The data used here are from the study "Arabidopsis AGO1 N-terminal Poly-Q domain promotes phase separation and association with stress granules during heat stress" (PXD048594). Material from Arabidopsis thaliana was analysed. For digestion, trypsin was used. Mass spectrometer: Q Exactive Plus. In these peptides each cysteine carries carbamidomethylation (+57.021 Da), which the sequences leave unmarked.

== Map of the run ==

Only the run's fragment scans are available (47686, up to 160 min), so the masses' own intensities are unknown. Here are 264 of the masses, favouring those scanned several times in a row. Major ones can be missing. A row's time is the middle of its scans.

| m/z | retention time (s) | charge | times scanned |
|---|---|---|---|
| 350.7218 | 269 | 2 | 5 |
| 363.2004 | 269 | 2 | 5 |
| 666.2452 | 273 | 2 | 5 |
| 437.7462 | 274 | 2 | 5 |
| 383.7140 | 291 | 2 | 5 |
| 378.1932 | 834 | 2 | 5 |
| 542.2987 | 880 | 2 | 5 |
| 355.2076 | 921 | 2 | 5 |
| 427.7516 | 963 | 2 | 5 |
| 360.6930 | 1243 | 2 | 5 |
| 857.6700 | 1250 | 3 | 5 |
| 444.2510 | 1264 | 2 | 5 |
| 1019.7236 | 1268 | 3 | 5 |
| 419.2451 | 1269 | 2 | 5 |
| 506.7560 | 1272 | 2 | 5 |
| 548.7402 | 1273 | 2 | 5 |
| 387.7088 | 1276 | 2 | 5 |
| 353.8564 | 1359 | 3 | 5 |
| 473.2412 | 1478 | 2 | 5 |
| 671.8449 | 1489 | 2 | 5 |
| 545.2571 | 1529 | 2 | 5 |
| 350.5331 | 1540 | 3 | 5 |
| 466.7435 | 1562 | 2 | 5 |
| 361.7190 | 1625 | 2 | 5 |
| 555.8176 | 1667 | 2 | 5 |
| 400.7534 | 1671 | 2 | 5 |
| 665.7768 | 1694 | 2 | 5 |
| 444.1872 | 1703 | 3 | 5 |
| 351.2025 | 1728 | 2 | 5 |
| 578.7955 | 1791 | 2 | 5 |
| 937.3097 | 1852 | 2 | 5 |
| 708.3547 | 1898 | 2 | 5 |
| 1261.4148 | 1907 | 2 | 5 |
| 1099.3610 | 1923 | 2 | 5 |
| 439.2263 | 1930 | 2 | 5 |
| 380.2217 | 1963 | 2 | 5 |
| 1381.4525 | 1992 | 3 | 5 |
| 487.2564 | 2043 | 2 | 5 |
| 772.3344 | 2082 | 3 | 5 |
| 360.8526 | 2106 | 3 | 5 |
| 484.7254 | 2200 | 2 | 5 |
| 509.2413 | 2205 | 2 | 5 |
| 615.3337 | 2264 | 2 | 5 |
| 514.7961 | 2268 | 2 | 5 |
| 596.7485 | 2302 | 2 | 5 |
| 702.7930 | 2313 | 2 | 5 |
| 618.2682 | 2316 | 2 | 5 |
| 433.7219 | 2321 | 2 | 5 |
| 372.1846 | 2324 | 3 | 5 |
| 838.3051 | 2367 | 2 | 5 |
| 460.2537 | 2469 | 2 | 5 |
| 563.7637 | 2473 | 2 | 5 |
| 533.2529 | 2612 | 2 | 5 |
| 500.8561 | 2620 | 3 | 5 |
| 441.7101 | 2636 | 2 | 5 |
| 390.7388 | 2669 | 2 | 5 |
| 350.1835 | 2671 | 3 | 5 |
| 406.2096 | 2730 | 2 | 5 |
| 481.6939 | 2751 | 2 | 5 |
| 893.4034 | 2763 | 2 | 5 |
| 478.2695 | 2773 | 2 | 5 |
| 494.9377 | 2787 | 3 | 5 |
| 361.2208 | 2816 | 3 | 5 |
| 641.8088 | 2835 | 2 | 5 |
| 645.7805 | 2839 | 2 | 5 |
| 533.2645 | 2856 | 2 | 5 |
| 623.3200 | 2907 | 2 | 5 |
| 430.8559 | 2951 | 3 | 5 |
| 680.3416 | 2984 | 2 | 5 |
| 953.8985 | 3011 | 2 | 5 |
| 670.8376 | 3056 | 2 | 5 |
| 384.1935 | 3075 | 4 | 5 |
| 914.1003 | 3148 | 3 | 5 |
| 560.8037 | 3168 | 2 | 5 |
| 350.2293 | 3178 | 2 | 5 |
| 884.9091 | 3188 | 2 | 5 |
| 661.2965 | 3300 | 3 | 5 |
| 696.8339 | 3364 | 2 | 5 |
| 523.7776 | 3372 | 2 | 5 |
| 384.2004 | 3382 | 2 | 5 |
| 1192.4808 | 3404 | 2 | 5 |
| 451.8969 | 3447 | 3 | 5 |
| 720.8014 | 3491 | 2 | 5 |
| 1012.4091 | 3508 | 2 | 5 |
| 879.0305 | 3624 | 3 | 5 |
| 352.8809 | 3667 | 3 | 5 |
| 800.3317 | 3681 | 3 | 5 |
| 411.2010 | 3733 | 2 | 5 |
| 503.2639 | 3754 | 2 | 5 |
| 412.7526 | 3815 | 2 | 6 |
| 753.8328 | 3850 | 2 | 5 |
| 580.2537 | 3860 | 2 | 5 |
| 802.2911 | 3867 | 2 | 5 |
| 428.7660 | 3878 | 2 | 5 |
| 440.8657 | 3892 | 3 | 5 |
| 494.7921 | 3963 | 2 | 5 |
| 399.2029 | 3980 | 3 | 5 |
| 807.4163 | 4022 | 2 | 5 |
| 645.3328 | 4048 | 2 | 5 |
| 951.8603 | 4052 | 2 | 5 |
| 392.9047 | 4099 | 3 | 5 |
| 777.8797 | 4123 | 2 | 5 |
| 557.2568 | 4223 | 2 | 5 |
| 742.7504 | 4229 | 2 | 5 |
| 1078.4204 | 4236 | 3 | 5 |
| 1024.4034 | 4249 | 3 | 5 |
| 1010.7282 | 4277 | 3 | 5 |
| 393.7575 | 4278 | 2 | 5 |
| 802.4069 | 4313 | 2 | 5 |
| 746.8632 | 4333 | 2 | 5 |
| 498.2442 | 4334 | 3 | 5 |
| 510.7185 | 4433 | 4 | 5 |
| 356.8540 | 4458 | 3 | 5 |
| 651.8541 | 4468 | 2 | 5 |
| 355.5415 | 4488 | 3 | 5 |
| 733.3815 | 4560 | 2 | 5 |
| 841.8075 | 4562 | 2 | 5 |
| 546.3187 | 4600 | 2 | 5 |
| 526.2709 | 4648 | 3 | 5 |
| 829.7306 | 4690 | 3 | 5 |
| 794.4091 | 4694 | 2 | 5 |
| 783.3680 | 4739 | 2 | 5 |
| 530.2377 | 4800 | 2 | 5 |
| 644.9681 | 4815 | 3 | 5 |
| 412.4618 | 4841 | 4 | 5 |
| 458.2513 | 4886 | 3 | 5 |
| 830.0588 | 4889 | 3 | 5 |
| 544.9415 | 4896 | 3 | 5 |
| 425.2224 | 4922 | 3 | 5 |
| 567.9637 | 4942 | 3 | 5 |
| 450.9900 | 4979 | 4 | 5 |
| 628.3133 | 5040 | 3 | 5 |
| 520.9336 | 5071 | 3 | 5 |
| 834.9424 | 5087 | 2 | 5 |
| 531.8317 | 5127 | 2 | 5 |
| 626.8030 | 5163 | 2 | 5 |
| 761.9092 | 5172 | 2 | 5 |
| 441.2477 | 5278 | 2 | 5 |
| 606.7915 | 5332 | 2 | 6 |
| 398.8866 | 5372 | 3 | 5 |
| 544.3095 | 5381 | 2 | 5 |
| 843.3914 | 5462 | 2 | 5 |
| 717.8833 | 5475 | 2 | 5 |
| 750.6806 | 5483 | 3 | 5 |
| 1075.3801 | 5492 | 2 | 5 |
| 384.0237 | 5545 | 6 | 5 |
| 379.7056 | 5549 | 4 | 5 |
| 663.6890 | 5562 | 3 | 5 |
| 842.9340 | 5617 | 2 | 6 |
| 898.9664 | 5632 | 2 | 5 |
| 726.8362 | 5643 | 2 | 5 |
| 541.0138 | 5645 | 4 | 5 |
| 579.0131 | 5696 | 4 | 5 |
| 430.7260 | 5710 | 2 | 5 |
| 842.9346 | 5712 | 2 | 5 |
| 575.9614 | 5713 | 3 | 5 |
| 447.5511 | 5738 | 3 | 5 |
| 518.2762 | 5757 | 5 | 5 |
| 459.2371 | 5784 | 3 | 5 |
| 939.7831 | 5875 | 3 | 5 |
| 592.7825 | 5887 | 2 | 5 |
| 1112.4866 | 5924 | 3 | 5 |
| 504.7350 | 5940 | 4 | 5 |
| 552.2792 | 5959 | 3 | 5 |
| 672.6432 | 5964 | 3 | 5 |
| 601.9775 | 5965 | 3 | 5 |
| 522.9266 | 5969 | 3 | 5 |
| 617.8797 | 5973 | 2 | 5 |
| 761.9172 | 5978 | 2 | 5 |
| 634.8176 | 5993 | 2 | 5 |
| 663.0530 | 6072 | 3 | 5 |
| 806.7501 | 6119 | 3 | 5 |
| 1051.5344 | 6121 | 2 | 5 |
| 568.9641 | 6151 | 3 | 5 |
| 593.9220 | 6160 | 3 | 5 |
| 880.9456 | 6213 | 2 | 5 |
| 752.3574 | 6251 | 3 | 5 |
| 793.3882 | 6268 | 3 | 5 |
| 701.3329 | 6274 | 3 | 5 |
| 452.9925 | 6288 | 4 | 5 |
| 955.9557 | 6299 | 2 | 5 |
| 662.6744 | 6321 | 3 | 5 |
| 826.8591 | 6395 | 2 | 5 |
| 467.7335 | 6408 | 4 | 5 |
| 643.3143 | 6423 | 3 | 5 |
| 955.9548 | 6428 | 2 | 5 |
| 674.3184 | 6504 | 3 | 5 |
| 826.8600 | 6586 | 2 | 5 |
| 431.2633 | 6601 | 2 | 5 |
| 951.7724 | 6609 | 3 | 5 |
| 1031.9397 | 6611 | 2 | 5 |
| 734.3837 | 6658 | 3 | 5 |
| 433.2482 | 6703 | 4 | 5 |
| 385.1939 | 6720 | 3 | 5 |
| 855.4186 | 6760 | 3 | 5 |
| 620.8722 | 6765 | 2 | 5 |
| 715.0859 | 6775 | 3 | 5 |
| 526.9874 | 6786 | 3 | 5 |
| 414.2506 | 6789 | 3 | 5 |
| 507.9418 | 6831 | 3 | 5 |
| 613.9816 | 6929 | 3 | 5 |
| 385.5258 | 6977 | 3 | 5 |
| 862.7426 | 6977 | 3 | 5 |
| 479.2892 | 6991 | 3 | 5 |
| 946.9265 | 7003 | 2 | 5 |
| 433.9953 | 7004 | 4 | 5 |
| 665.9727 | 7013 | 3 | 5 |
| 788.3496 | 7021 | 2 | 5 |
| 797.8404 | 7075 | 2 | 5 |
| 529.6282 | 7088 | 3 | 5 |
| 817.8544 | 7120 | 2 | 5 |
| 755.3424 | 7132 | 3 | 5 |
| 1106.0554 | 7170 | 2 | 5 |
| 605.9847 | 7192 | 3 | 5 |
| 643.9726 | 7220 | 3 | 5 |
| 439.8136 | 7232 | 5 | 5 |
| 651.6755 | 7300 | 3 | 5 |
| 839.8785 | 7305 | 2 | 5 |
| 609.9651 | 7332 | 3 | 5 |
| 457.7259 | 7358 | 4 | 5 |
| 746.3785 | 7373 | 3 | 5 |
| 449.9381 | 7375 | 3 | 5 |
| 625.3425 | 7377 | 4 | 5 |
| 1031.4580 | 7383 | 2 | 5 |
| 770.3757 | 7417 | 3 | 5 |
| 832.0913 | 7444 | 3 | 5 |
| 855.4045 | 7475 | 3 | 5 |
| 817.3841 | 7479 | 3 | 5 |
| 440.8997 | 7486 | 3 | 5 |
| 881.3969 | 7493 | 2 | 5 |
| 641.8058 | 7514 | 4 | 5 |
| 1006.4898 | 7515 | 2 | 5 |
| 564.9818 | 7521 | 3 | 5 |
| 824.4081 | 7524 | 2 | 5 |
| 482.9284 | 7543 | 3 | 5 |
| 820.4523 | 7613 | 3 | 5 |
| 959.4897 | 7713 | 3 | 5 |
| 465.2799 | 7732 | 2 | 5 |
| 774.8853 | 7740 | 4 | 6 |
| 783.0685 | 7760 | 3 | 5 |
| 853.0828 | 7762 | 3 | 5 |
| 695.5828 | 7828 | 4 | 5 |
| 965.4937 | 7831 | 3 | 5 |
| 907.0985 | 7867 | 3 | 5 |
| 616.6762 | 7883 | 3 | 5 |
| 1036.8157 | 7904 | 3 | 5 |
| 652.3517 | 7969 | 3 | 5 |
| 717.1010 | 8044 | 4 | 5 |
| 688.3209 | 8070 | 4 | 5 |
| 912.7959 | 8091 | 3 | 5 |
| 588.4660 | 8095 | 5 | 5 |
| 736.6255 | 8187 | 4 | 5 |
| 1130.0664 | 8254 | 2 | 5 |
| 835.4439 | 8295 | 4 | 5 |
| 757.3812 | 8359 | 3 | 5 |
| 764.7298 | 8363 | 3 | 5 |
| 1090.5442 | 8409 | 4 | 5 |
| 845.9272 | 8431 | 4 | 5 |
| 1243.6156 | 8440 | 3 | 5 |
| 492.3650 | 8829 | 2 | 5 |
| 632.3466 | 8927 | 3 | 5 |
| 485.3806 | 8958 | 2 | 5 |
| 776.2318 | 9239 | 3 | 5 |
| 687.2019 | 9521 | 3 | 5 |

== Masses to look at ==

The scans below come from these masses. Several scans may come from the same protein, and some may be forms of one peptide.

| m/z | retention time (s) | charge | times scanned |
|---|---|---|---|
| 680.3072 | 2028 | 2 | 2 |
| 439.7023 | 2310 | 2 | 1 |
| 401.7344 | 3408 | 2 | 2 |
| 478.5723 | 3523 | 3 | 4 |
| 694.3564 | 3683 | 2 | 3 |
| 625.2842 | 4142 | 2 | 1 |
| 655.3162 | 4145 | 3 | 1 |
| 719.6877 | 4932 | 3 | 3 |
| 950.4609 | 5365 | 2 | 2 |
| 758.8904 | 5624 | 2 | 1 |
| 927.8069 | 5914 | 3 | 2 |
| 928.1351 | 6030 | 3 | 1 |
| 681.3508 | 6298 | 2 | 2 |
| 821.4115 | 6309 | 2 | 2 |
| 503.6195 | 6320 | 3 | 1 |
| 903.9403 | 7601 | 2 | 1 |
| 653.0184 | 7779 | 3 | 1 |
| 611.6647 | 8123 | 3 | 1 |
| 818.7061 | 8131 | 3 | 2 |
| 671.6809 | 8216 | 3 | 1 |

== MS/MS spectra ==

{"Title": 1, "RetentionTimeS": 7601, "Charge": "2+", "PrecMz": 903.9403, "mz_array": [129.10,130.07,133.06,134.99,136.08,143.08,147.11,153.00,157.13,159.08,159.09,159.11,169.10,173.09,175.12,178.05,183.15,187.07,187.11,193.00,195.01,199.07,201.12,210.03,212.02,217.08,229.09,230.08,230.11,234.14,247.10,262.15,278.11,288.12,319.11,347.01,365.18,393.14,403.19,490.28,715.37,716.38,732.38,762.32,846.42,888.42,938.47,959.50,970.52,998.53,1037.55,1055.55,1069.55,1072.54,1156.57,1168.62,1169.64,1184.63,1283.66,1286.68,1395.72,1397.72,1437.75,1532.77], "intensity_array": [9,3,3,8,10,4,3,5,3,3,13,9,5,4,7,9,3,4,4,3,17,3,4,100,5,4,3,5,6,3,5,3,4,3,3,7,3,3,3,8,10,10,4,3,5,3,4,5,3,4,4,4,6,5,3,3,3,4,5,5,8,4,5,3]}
Peptide candidates:
#1 AAATDALRDLGLDNYNN	0.90
Source protein: Uncharacterized protein AT4g33940 (F17I5.130, O81762)
Explained peaks:
- y1, 133.06
- immonium Y, 136.08
- b2, 143.08
- y2-H2O, 229.09
- y2-NH3, 230.08
- y2, 247.10
- y3-NH3, 393.14
- b10, 998.53
- b11-H2O, 1037.55
- b11, 1055.55
- b13, 1283.66

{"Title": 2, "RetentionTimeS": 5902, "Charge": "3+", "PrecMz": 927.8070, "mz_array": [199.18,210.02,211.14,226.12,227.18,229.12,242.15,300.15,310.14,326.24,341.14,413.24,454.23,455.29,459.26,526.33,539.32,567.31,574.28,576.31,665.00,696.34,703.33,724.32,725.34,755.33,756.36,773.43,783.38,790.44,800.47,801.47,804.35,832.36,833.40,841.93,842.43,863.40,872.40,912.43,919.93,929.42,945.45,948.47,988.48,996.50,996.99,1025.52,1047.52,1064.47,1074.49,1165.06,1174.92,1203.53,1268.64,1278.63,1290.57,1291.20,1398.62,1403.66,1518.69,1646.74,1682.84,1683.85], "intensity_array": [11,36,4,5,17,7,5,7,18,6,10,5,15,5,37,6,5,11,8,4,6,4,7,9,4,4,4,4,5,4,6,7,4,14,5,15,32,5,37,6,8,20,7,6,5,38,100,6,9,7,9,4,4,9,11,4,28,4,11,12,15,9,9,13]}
Peptide candidates:
#1 LIVEAYTPPDPGPYPQDQPKQNSVK	0.90
Source protein: EMB2765 (AXX17_At2g35650, A0A178VV92)
Explained peaks:
- a2, 199.18
- b2, 227.18
- b3, 326.24
- b4, 455.29
- b5, 526.33
- b7, 790.44
- y7, 800.47
- y15-NH3++, 833.40
- y15++, 841.93
- y18++, 996.50
- y11, 1268.64
- y15, 1682.84
- y15 iso1, 1683.85

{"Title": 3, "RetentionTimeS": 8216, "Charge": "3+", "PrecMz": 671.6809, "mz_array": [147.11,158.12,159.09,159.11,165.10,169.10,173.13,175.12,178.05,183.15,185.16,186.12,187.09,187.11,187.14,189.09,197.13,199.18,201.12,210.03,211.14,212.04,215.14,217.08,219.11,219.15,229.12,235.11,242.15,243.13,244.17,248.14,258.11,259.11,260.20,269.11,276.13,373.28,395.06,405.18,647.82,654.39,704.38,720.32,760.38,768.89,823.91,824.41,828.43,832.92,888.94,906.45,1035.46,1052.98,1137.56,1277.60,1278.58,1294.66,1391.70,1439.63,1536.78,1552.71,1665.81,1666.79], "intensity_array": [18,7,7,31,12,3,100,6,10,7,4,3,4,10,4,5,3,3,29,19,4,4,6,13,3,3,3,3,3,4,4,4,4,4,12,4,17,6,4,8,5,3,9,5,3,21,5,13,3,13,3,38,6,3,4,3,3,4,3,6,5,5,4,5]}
Peptide candidates:
#1 TVFQELEECRAFELLK isolated at M+1	0.99
Source protein: EMB2765 (AXX17_At2g35650, A0A178VV92)
Explained peaks:
- y1, 147.11
- a2, 173.13
- y3++, 187.14
- b2, 201.12
- int(EL-CO), 215.14
- int(AF), 219.11
- int(EL), 243.13
- int(FQ-CO), 248.14
- int(QE), 258.11
- y2, 260.20
- int(FQ), 276.13
- y3, 373.28
- int(FQE), 405.18
- y10++, 647.82
- y12-NH3++, 760.38
- y12++, 768.89
- y13-H2O++, 823.91
- y13-NH3++, 824.41
- y13++, 832.92
- y14++, 906.45
- y10, 1294.66
- y12, 1536.78

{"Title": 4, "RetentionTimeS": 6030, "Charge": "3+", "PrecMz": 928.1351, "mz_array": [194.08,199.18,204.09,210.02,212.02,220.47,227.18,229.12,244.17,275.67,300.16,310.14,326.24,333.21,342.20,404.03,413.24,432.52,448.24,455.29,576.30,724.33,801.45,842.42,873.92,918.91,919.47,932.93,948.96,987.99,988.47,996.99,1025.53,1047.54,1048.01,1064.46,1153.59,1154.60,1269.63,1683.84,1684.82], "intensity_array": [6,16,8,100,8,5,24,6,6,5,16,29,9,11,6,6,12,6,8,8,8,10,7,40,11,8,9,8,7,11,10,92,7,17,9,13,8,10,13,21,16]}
Relative to scan 2, the neutral mass is about 0.98 Da heavier. Recurring here: scan 2's b2, b3 and b4. Shifted by that mass, divided by the ion's charge: scan 2's y7 to 801.45, y11 to 1269.63, y15 to 1683.84, y15++ to 842.42, y18++ to 996.99.
Peptide candidates:
#1 LIVEAYTPPDPGPYPQDQPKQN[Deamidated]SVK	0.90
Source protein: EMB2765 (AXX17_At2g35650, A0A178VV92)
Explained peaks:
- a2, 199.18
- b2, 227.18
- int(VE), 229.12
- int(VEA), 300.16
- int(PPD), 310.14
- b3, 326.24
- y3, 333.21
- int(IVE), 342.20
- int(IVEA), 413.24
- y4, 448.24
- b4, 455.29
- y5, 576.30
- y7, 801.45
- y15++, 842.42
- y18-NH3++, 988.47
- y18++, 996.99
- y11, 1269.63
- y15, 1683.84

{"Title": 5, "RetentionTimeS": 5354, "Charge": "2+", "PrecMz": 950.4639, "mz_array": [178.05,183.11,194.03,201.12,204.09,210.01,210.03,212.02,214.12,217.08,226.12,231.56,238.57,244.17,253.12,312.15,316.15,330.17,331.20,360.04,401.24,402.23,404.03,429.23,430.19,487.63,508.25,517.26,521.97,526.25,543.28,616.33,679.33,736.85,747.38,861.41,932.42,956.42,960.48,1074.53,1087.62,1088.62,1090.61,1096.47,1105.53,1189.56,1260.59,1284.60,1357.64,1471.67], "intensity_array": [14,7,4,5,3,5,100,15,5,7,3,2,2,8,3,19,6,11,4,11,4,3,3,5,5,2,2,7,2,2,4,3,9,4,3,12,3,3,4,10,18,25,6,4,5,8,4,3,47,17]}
Peptide candidates:
#1 ISEVNPADNVNMVDASPK	0.99
Source protein: EMB2765 (AXX17_At2g35650, A0A178VV92)
Explained peaks:
- b2-H2O, 183.11
- b2, 201.12
- int(VN), 214.12
- int(SE), 217.08
- y2, 244.17
- b3-H2O, 312.15
- int(SEV), 316.15
- b3, 330.17
- y3, 331.20
- a4, 401.24
- y4, 402.23
- b4, 429.23
- int(SEVN), 430.19
- y5, 517.26
- b5-NH3, 526.25
- b5, 543.28
- y6, 616.33
- y13++, 679.33
- y7, 747.38
- y8, 861.41
- y9, 960.48
- y10, 1074.53
- y11, 1189.56
- y12, 1260.59
- b12, 1284.60
- y13, 1357.64
- y14, 1471.67

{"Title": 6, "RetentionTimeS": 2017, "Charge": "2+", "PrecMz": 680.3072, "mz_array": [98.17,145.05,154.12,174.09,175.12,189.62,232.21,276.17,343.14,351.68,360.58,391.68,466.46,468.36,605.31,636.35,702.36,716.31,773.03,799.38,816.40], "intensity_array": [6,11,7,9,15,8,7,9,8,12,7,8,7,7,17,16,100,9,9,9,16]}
Peptide candidates:
#1 NSNNNNPPTMTR	0.90
Source protein: AT-hook motif nuclear-localized protein 15 (AHL15, Q9M2S3)
Explained peaks:
- a2, 174.09
- y1, 175.12
- y2, 276.17
- int(NNN), 343.14
- y6++, 351.68
- y5, 605.31
- y6, 702.36
- y7-NH3, 799.38
- y7, 816.40

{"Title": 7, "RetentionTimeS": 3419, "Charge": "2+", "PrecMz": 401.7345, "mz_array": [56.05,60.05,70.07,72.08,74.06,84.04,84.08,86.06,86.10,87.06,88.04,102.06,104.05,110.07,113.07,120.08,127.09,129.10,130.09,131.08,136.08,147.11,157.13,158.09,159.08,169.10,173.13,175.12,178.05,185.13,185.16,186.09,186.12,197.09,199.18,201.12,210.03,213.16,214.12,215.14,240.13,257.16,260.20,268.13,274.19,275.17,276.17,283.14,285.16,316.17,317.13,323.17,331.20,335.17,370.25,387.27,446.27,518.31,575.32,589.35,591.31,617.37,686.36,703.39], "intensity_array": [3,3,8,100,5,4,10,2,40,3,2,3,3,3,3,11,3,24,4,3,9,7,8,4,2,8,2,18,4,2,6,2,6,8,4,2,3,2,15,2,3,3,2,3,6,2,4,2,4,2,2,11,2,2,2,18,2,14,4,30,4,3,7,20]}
Peptide candidates:
#1 VNAMLVR	0.99
Source protein: EMB2765 (AXX17_At2g35650, A0A178VV92)
Explained peaks:
- immonium V, 72.08
- immonium L/I, 86.10
- immonium N, 87.06
- immonium M, 104.05
- y1-NH3, 158.09
- y1, 175.12
- int(LV-CO), 185.16
- int(NA), 186.09
- a2, 186.12
- b2-NH3, 197.09
- int(LV), 213.16
- b2, 214.12
- a3, 257.16
- b3-NH3, 268.13
- y2, 274.19
- b3, 285.16
- int(AML), 316.17
- int(NAM), 317.13
- y3-NH3, 370.25
- y3, 387.27
- y4, 518.31
- y5, 589.35
- y6-NH3, 686.36
- y6, 703.39

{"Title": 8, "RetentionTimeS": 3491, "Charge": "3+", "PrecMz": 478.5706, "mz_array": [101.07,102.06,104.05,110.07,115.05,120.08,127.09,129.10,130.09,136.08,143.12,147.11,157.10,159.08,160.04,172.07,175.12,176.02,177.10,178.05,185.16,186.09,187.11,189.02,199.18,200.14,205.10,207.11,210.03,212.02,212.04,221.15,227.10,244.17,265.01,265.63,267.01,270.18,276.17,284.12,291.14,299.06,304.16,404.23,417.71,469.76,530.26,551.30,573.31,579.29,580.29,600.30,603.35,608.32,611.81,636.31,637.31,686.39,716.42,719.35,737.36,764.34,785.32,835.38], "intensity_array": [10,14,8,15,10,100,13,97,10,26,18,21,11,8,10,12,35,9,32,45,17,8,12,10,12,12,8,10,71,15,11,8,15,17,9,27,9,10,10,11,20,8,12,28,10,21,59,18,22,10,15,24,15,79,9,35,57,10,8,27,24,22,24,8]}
Peptide candidates:
#1 AKDVEGPEGFQTR	0.99
Source protein: Aquaporin PIP2-2 (PIP2-2, P43287)
Explained peaks:
- immonium Q, 101.07
- immonium E, 102.06
- immonium F, 120.08
- y1, 175.12
- b2, 200.14
- y2, 276.17
- int(EGP), 284.12
- y3, 404.23
- y7++, 417.71
- y4, 551.30
- b6, 600.30
- y5, 608.32
- y6-H2O, 719.35
- y6, 737.36

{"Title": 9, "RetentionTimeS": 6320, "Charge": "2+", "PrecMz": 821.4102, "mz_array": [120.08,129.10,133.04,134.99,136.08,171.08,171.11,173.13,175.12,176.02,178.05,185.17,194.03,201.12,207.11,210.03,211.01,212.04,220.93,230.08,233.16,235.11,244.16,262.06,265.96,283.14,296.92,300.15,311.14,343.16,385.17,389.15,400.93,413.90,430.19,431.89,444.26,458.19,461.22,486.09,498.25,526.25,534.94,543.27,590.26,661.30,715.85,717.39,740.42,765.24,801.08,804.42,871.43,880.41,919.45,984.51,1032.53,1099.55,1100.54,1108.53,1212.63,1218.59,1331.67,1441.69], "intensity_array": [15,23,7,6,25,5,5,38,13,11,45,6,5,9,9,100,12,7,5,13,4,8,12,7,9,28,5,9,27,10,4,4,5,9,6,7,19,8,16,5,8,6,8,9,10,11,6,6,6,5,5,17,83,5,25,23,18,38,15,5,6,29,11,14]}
Peptide candidates:
#1 TVDNLDLPLAEGCPK	0.99
Source protein: Peptide deformylase 1A, chloroplastic/mitochondrial (PDF1A, Q9FV53)
Explained peaks:
- y1-H2O, 129.10
- immonium C(cam), 133.04
- a2, 173.13
- b2, 201.12
- y2, 244.16
- int(DNL), 343.16
- b4, 430.19
- int(DNLD), 458.19
- y4, 461.22
- b5-NH3, 526.25
- b5, 543.27
- y5, 590.26
- y6, 661.30
- y8, 871.43
- y9, 984.51
- y10, 1099.55
- y11, 1212.63
- y13, 1441.69

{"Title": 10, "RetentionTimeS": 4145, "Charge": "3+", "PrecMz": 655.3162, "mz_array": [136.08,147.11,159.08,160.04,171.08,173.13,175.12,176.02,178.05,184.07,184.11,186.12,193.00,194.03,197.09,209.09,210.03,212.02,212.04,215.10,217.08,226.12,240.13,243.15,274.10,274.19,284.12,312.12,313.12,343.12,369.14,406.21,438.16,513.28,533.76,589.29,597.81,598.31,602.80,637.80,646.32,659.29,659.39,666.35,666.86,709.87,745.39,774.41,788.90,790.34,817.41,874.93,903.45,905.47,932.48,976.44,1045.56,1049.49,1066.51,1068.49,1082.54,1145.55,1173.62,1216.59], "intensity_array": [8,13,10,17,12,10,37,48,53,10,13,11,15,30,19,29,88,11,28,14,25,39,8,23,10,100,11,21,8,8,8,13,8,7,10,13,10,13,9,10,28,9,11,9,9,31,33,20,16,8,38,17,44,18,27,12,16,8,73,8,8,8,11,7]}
Peptide candidates: unidentified

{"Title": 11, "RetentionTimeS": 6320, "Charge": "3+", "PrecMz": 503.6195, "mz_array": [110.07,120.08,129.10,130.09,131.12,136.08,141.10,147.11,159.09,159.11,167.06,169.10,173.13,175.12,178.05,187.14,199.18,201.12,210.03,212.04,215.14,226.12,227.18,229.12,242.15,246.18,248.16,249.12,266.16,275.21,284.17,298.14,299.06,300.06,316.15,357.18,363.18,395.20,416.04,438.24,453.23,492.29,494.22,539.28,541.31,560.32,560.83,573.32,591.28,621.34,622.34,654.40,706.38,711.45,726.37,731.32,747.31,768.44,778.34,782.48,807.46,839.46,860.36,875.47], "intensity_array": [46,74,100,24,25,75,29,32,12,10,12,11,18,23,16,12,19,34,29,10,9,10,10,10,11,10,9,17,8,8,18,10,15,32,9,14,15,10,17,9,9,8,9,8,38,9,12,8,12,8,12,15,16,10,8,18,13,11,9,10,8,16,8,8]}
Peptide candidates:
#1 LQDLSLANIGSIHK	0.99
Source protein: EMB2765 (AXX17_At2g35650, A0A178VV92)
Explained peaks:
- immonium H, 110.07
- y1-H2O, 129.10
- y1-NH3, 130.09
- y1, 147.11
- b2, 242.15
- y2-H2O, 266.16
- y2, 284.17
- int(DLS-H2O), 298.14
- int(DLS), 316.15
- b3, 357.18
- int(GSIH), 395.20
- b4-NH3, 453.23
- b5-H2O, 539.28
- y5, 541.31
- y6, 654.40
- y7, 768.44
- y8, 839.46

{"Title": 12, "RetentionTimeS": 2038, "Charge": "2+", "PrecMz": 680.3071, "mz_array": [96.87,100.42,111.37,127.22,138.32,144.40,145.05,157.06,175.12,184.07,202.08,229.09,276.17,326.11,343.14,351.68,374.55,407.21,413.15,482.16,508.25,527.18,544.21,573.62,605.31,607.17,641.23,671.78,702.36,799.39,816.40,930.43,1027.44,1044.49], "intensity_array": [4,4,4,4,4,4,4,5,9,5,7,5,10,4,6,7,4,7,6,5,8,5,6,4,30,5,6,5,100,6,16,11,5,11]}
The same precursor as scan 6 and at about the same time. Shared peaks include that scan's y1, y2, y5, y6, y6++ and y7.
Peptide candidates:
#1 NSNNNNPPTMTR	0.99
Source protein: AT-hook motif nuclear-localized protein 15 (AHL15, Q9M2S3)
Explained peaks:
- y1, 175.12
- b2-H2O, 184.07
- b2, 202.08
- int(NN), 229.09
- y2, 276.17
- int(NNN), 343.14
- y6++, 351.68
- y3, 407.21
- y4, 508.25
- b5-NH3, 527.18
- b5, 544.21
- y5, 605.31
- b6-NH3, 641.23
- y6, 702.36
- y7, 816.40
- y9, 1044.49

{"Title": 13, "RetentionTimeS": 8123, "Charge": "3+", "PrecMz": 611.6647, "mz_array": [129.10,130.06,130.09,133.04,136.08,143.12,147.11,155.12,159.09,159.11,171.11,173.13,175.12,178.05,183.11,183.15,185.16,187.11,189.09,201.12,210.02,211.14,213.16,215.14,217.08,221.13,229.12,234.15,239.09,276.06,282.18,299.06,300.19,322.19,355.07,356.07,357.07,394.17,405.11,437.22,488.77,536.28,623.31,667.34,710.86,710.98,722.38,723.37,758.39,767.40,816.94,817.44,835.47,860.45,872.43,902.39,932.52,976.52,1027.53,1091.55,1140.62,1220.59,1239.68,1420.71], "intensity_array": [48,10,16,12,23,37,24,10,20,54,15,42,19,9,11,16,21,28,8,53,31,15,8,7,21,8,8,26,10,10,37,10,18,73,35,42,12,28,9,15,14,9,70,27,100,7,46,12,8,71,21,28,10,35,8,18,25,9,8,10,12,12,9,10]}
Peptide candidates:
#1 LSVLSLEDLRDVVCSK	0.99
Source protein: EMB2765 (AXX17_At2g35650, A0A178VV92)
Explained peaks:
- y1-H2O, 129.10
- y1-NH3, 130.09
- immonium C(cam), 133.04
- y1, 147.11
- a2, 173.13
- b2-H2O, 183.11
- b2, 201.12
- y2, 234.15
- b3-H2O, 282.18
- b3, 300.19
- y3, 394.17
- y8++, 488.77
- y11++, 667.34
- y12++, 710.86
- y13-H2O++, 758.39
- y13++, 767.40
- y14++, 816.94
- y14++ iso1, 817.44
- y15++, 860.45
- y8, 976.52
- y9, 1091.55
- y10, 1220.59
- y12, 1420.71
Another precursor seems to contribute: GILDVCDEPLVSVDFR [z=3] - b2 171.11, y1 175.12, y2 322.19, y3 437.22, y4 536.28, y5 623.31, y6 722.38, y7 835.47, b8 902.39, y8 932.52

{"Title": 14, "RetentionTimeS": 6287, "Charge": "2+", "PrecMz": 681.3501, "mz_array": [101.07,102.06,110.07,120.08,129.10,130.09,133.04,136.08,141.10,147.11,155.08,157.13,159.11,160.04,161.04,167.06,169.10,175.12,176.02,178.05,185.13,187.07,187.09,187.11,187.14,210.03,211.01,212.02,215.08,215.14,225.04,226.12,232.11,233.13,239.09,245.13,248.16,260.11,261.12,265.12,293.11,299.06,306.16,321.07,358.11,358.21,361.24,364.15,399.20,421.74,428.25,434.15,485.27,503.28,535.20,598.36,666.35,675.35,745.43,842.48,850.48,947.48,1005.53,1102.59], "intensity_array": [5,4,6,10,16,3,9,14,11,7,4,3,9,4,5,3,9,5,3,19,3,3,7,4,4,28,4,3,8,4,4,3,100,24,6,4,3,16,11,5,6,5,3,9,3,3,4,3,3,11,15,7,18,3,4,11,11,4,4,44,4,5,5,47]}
Peptide candidates:
#1 CVPYPFIGPPSK	0.99
Source protein: EMB2765 (AXX17_At2g35650, A0A178VV92)
Explained peaks:
- immonium F, 120.08
- y1-H2O, 129.10
- y1-NH3, 130.09
- a1, 133.04
- immonium Y, 136.08
- y1, 147.11
- int(GP), 155.08
- a2, 232.11
- int(PY-CO), 233.13
- int(PF), 245.13
- b2, 260.11
- int(PY), 261.12
- int(PFI), 358.21
- y8++, 421.74
- y4, 428.25
- y5, 485.27
- y9++, 503.28
- y6, 598.36
- int(PYPFIG), 675.35
- y7, 745.43
- y8, 842.48
- y9, 1005.53
- y10, 1102.59

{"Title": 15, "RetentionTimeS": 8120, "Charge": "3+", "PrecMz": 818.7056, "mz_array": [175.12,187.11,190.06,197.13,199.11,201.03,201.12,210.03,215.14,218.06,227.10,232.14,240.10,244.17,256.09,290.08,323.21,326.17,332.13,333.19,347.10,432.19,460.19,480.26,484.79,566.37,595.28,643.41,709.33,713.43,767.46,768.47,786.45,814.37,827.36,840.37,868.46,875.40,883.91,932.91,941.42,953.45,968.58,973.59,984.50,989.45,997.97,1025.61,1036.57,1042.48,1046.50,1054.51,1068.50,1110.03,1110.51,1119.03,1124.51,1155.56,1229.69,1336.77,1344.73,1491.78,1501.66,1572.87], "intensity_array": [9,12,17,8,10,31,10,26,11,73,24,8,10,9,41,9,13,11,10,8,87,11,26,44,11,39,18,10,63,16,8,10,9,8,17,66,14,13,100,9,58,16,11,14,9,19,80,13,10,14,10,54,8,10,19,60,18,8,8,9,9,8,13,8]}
Peptide candidates:
#1 GCEIIDIRDEEGNLMNDFTGR	0.99
Source protein: EMB2765 (AXX17_At2g35650, A0A178VV92)
Explained peaks:
- y1, 175.12
- a2, 190.06
- b2, 218.06
- y2, 232.14
- int(CE), 290.08
- y3, 333.19
- b3, 347.10
- a4, 432.19
- b4, 460.19
- y4, 480.26
- y5, 595.28
- y6, 709.33
- y14++, 827.36
- y7, 840.37
- y15-NH3++, 875.40
- y15++, 883.91
- y16-NH3++, 932.91
- y16++, 941.42
- y8, 953.45
- y17-NH3++, 989.45
- y17++, 997.97
- y18++, 1054.51
- y19-H2O++, 1110.03
- y19-NH3++, 1110.51
- y19++, 1119.03
- y10, 1124.51
- b13, 1501.66

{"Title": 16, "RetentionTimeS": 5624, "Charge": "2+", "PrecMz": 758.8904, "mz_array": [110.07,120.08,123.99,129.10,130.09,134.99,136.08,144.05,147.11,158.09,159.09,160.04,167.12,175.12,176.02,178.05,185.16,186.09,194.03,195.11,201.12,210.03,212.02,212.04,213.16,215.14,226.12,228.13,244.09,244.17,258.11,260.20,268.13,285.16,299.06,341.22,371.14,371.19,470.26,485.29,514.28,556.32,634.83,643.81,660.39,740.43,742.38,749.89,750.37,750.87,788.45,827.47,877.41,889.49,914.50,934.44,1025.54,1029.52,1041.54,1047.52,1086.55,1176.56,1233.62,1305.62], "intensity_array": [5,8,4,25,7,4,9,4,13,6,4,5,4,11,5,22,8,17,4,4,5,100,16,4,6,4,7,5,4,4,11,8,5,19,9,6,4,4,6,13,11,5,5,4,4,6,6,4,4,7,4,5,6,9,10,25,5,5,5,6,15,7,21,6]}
Peptide candidates:
#1 IVQELGGINTAMDR	0.90
Source protein: Nuclear pore complex protein NUP58 (NUP58, Q8RWH9)
Explained peaks:
- y1-NH3, 158.09
- y1, 175.12
- a2, 185.16
- b2, 213.16
- b3, 341.22
- b4, 470.26
- y12-H2O++, 643.81
- p-H2O++, 749.89
- p-NH3++, 750.37
- y8, 877.41
- y9, 934.44
- y10-H2O, 1029.52
- y10, 1047.52
- y11, 1176.56
Another precursor seems to contribute: NAVFGDSSALAPGGVR [z=2] - b2 186.09, b3 285.16, y6 556.32, y8 740.43, y9 827.47, y10 914.50, y12 1086.55, y13 1233.62

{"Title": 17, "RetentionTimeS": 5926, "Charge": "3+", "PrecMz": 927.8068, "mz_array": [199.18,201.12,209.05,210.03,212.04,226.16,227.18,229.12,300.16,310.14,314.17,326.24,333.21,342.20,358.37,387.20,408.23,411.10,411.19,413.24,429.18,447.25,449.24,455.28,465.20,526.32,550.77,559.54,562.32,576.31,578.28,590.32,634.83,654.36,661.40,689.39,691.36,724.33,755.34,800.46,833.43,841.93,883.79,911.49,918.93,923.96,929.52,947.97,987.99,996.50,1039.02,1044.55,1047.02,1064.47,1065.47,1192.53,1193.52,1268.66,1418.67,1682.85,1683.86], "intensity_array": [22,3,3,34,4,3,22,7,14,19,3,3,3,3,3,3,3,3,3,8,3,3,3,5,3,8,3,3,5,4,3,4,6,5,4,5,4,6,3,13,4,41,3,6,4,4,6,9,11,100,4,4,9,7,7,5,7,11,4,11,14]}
Same precursor as scan 2 and at about the same time. The peaks in common include that scan's b3, b4, b5, y7, y11, y15, y15++ and y18++.
Peptide candidates:
#1 LIVEAYTPPDPGPYPQDQPKQNSVK	0.99
Source protein: EMB2765 (AXX17_At2g35650, A0A178VV92)
Explained peaks:
- a2, 199.18
- int(VE-CO), 201.12
- int(PK), 226.16
- b2, 227.18
- int(VE), 229.12
- int(VEA), 300.16
- int(PPD), 310.14
- b3, 326.24
- y3, 333.21
- int(IVE), 342.20
- int(TPPD), 411.19
- int(IVEA), 413.24
- y4, 447.25
- b4, 455.28
- b5, 526.32
- y11++, 634.83
- int(PKQNSV), 654.36
- b6, 689.39
- y7, 800.46
- y15-NH3++, 833.43
- y15++, 841.93
- y8-NH3, 911.49
- y17++, 947.97
- y18-NH3++, 987.99
- y18++, 996.50
- y19++, 1047.02
- y11, 1268.66
- y15, 1682.85
- y15 iso1, 1683.86

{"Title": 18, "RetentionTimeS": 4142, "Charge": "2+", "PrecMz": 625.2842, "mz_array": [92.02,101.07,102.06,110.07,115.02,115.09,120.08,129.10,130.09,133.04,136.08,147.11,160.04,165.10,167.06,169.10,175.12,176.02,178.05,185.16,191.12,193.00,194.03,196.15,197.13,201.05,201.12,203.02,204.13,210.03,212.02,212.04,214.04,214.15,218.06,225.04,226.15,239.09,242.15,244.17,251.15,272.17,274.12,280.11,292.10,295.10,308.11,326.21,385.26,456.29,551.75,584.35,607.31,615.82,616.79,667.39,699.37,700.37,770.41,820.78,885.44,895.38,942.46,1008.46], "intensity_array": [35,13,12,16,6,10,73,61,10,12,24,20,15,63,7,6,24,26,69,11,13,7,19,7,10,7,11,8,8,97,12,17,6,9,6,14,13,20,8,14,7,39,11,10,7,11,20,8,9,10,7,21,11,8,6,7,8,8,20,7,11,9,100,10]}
Peptide candidates:
#1 FCGDADQALPR	0.99
Source protein: eIF-2-alpha kinase GCN2 (GCN2, Q9LX30)
Explained peaks:
- immonium Q, 101.07
- immonium F, 120.08
- immonium C(cam), 133.04
- y1, 175.12
- y2, 272.17
- a2, 280.11
- b2, 308.11
- y3, 385.26
- y4, 456.29
- y10++, 551.75
- y5, 584.35
- y6, 699.37
- y7, 770.41
- y8, 885.44
- y9, 942.46

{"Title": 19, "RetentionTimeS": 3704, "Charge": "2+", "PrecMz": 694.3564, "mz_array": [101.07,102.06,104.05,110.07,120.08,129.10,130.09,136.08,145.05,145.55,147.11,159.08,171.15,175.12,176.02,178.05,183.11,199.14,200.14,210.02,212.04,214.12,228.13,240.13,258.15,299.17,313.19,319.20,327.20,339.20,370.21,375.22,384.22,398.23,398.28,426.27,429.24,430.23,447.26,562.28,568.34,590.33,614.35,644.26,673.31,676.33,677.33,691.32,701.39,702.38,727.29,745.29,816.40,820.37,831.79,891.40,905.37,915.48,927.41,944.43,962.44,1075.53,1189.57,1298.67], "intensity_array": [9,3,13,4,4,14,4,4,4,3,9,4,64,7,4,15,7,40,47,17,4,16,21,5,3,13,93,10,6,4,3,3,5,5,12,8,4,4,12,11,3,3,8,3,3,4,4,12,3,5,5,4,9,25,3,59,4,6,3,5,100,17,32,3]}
Peptide candidates:
#1 VVNIAAEEDQTAK	0.99
Source protein: 22.0 kDa heat shock protein (HSP22.0, Q38806)
Explained peaks:
- immonium Q, 101.07
- immonium E, 102.06
- y1-H2O, 129.10
- y1-NH3, 130.09
- y1, 147.11
- a2, 171.15
- b2, 199.14
- y2-H2O, 200.14
- int(VN), 214.12
- int(NI), 228.13
- int(NIA), 299.17
- b3, 313.19
- y3, 319.20
- int(VNI), 327.20
- int(NIAA), 370.21
- b4, 426.27
- y4-H2O, 429.24
- y4-NH3, 430.23
- y4, 447.26
- y5, 562.28
- b6, 568.34
- y6-H2O, 673.31
- y6, 691.32
- y7, 820.37
- y8, 891.40
- y9-H2O, 944.43
- y9, 962.44
- y10, 1075.53
- y11, 1189.57

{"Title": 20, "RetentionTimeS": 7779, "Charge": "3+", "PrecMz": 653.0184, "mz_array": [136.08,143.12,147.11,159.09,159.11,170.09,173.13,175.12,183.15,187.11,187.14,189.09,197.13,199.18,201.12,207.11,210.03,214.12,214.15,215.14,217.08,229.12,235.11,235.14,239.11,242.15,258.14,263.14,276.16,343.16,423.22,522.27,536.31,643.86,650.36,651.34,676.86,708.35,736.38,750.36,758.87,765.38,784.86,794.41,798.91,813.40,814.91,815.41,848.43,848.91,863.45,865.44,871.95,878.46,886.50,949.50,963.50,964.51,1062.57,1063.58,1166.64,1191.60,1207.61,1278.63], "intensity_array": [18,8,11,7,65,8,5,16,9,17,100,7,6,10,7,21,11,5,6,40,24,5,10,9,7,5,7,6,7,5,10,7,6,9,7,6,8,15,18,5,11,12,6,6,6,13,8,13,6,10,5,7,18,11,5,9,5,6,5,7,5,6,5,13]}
Peptide candidates:
#1 TLIITHSNQALNDLFEK	0.99
Source protein: EMB2765 (AXX17_At2g35650, A0A178VV92)
Explained peaks:
- y1, 147.11
- a2, 187.14
- b2-H2O, 197.13
- int(DL-CO), 201.12
- b2, 215.14
- int(DL), 229.12
- int(TH), 239.11
- y2-H2O, 258.14
- y2, 276.16
- int(LND), 343.16
- y3, 423.22
- y4, 536.31
- y12++, 708.35
- y13-NH3++, 750.36
- y13++, 758.87
- y6, 765.38
- y14++, 815.41
- y15++, 871.95
- y7, 878.46
- y8, 949.50
- y10, 1191.60
- y11, 1278.63

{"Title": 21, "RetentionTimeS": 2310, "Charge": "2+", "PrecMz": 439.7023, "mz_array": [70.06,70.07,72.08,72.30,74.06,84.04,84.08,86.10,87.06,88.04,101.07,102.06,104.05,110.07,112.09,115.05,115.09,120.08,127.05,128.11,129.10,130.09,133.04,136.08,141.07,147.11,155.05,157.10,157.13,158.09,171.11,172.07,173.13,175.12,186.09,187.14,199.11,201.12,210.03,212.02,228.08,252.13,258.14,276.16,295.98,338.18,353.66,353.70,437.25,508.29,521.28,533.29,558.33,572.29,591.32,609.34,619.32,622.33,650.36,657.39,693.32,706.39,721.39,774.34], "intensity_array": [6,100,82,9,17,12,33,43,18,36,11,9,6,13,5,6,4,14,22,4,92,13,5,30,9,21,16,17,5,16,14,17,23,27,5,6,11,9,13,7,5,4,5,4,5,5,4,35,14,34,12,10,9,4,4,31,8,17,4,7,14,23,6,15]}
Peptide candidates:
#1 NACNMIR	0.90
Source protein: Uncharacterized protein AT4g33940 (F17I5.130, O81762)
Explained peaks:
- immonium L/I, 86.10
- a1, 87.06
- immonium M, 104.05
- immonium R-NH3, 112.09
- immonium C(cam), 133.04
- a2, 158.09
- y1, 175.12
- b2, 186.09
- y4, 533.29
- y5, 693.32

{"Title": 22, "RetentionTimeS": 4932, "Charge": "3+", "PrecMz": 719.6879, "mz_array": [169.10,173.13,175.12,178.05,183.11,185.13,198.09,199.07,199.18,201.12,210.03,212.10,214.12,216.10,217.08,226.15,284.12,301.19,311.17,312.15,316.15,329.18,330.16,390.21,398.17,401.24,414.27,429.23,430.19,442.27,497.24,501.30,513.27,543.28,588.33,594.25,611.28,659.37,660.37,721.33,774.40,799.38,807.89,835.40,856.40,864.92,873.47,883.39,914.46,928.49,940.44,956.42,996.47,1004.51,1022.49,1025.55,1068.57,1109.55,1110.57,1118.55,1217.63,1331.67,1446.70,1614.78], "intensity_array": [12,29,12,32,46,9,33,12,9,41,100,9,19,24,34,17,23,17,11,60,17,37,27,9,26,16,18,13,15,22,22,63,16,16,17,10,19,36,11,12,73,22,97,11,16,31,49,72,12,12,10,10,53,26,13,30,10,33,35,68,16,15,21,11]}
Relative to scan 5, this peptide measures about 257.13 Da heavier. Recurring here: that scan's b2, b3, b4 and b5. Moved by the same mass: scan 5's y2 to 501.30 (y4 here), y3 to 588.33 (y5 here), y4 to 659.37 (y6 here), y5 to 774.40 (y7 here), y6 to 873.47 (y8 here).
Peptide candidates:
#1 ISEVNPADNVNMVDASPKEK	0.99
Source protein: EMB2765 (AXX17_At2g35650, A0A178VV92)
Explained peaks:
- int(PA), 169.10
- a2, 173.13
- b2-H2O, 183.11
- int(SE-H2O), 199.07
- b2, 201.12
- int(NP), 212.10
- int(VN), 214.12
- int(SE), 217.08
- int(PK), 226.15
- int(PAD), 284.12
- int(VNP), 311.17
- b3-H2O, 312.15
- int(SEV), 316.15
- b3, 330.16
- int(NPAD), 398.17
- a4, 401.24
- b4, 429.23
- int(SEVN), 430.19
- int(PADNV), 497.24
- y4, 501.30
- b5, 543.28
- y5, 588.33
- int(PADNVN), 611.28
- y6, 659.37
- y7, 774.40
- y15-NH3++, 799.38
- y15++, 807.89
- y16-NH3++, 856.40
- y16++, 864.92
- y8, 873.47
- b9, 940.44
- y9, 1004.51
- y19++, 1022.49
- y10, 1118.55
- y11, 1217.63
- y12, 1331.67
- y13, 1446.70
- y15, 1614.78

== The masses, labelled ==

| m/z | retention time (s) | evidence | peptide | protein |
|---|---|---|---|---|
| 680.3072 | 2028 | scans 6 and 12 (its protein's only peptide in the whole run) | NSNNNNPPTMTR | AHL15 (rests on one peptide) |
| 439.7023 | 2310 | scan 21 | NACNMIR | F17I5.130 |
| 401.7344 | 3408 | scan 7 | VNAMLVR | EMB2765 (A0A178VV92) |
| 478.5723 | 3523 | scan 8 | AKDVEGPEGFQTR | PIP2-2 |
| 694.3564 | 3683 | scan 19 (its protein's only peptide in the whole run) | VVNIAAEEDQTAK | HSP22.0 (rests on one peptide) |
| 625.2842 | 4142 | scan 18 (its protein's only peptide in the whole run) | FCGDADQALPR | GCN2 (rests on one peptide) |
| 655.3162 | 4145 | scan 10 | unknown | - |
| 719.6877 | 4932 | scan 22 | ISEVNPADNVNMVDASPKEK | EMB2765 (A0A178VV92) |
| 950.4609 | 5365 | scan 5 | ISEVNPADNVNMVDASPK | EMB2765 (A0A178VV92) |
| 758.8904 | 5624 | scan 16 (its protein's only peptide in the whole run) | IVQELGGINTAMDR | NUP58 (rests on one peptide) |
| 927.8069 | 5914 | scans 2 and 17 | LIVEAYTPPDPGPYPQDQPKQNSVK | EMB2765 (A0A178VV92) |
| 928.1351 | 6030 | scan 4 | LIVEAYTPPDPGPYPQDQPKQN[Deamidated]SVK | EMB2765 (A0A178VV92) |
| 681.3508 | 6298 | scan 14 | CVPYPFIGPPSK | EMB2765 (A0A178VV92) |
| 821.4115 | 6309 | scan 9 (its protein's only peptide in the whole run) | TVDNLDLPLAEGCPK | PDF1A (rests on one peptide) |
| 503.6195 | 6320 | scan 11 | LQDLSLANIGSIHK | EMB2765 (A0A178VV92) |
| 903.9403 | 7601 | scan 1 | AAATDALRDLGLDNYNN | F17I5.130 |
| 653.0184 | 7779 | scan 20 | TLIITHSNQALNDLFEK | EMB2765 (A0A178VV92) |
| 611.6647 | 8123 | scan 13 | LSVLSLEDLRDVVCSK | EMB2765 (A0A178VV92) |
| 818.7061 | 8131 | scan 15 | GCEIIDIRDEEGNLMNDFTGR | EMB2765 (A0A178VV92) |
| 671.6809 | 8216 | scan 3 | TVFQELEECRAFELLK isolated at M+1 | EMB2765 (A0A178VV92) |

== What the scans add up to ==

- Scans 1 and 21: 2 peptides of Uncharacterized protein AT4g33940 (F17I5.130, O81762). These scans cover residues 614-620 and 654-670 of its 670 residues.
- Scans 2, 3, 4, 5, 7, 11, 13, 14, 15, 17, 20 and 22: 10 peptides of EMB2765 (AXX17_At2g35650, A0A178VV92). These scans cover residues 395-408, 416-431, 641-661, 821-865, 913-929, 962-968, 1064-1079 and 1306-1317 of its 1509 residues.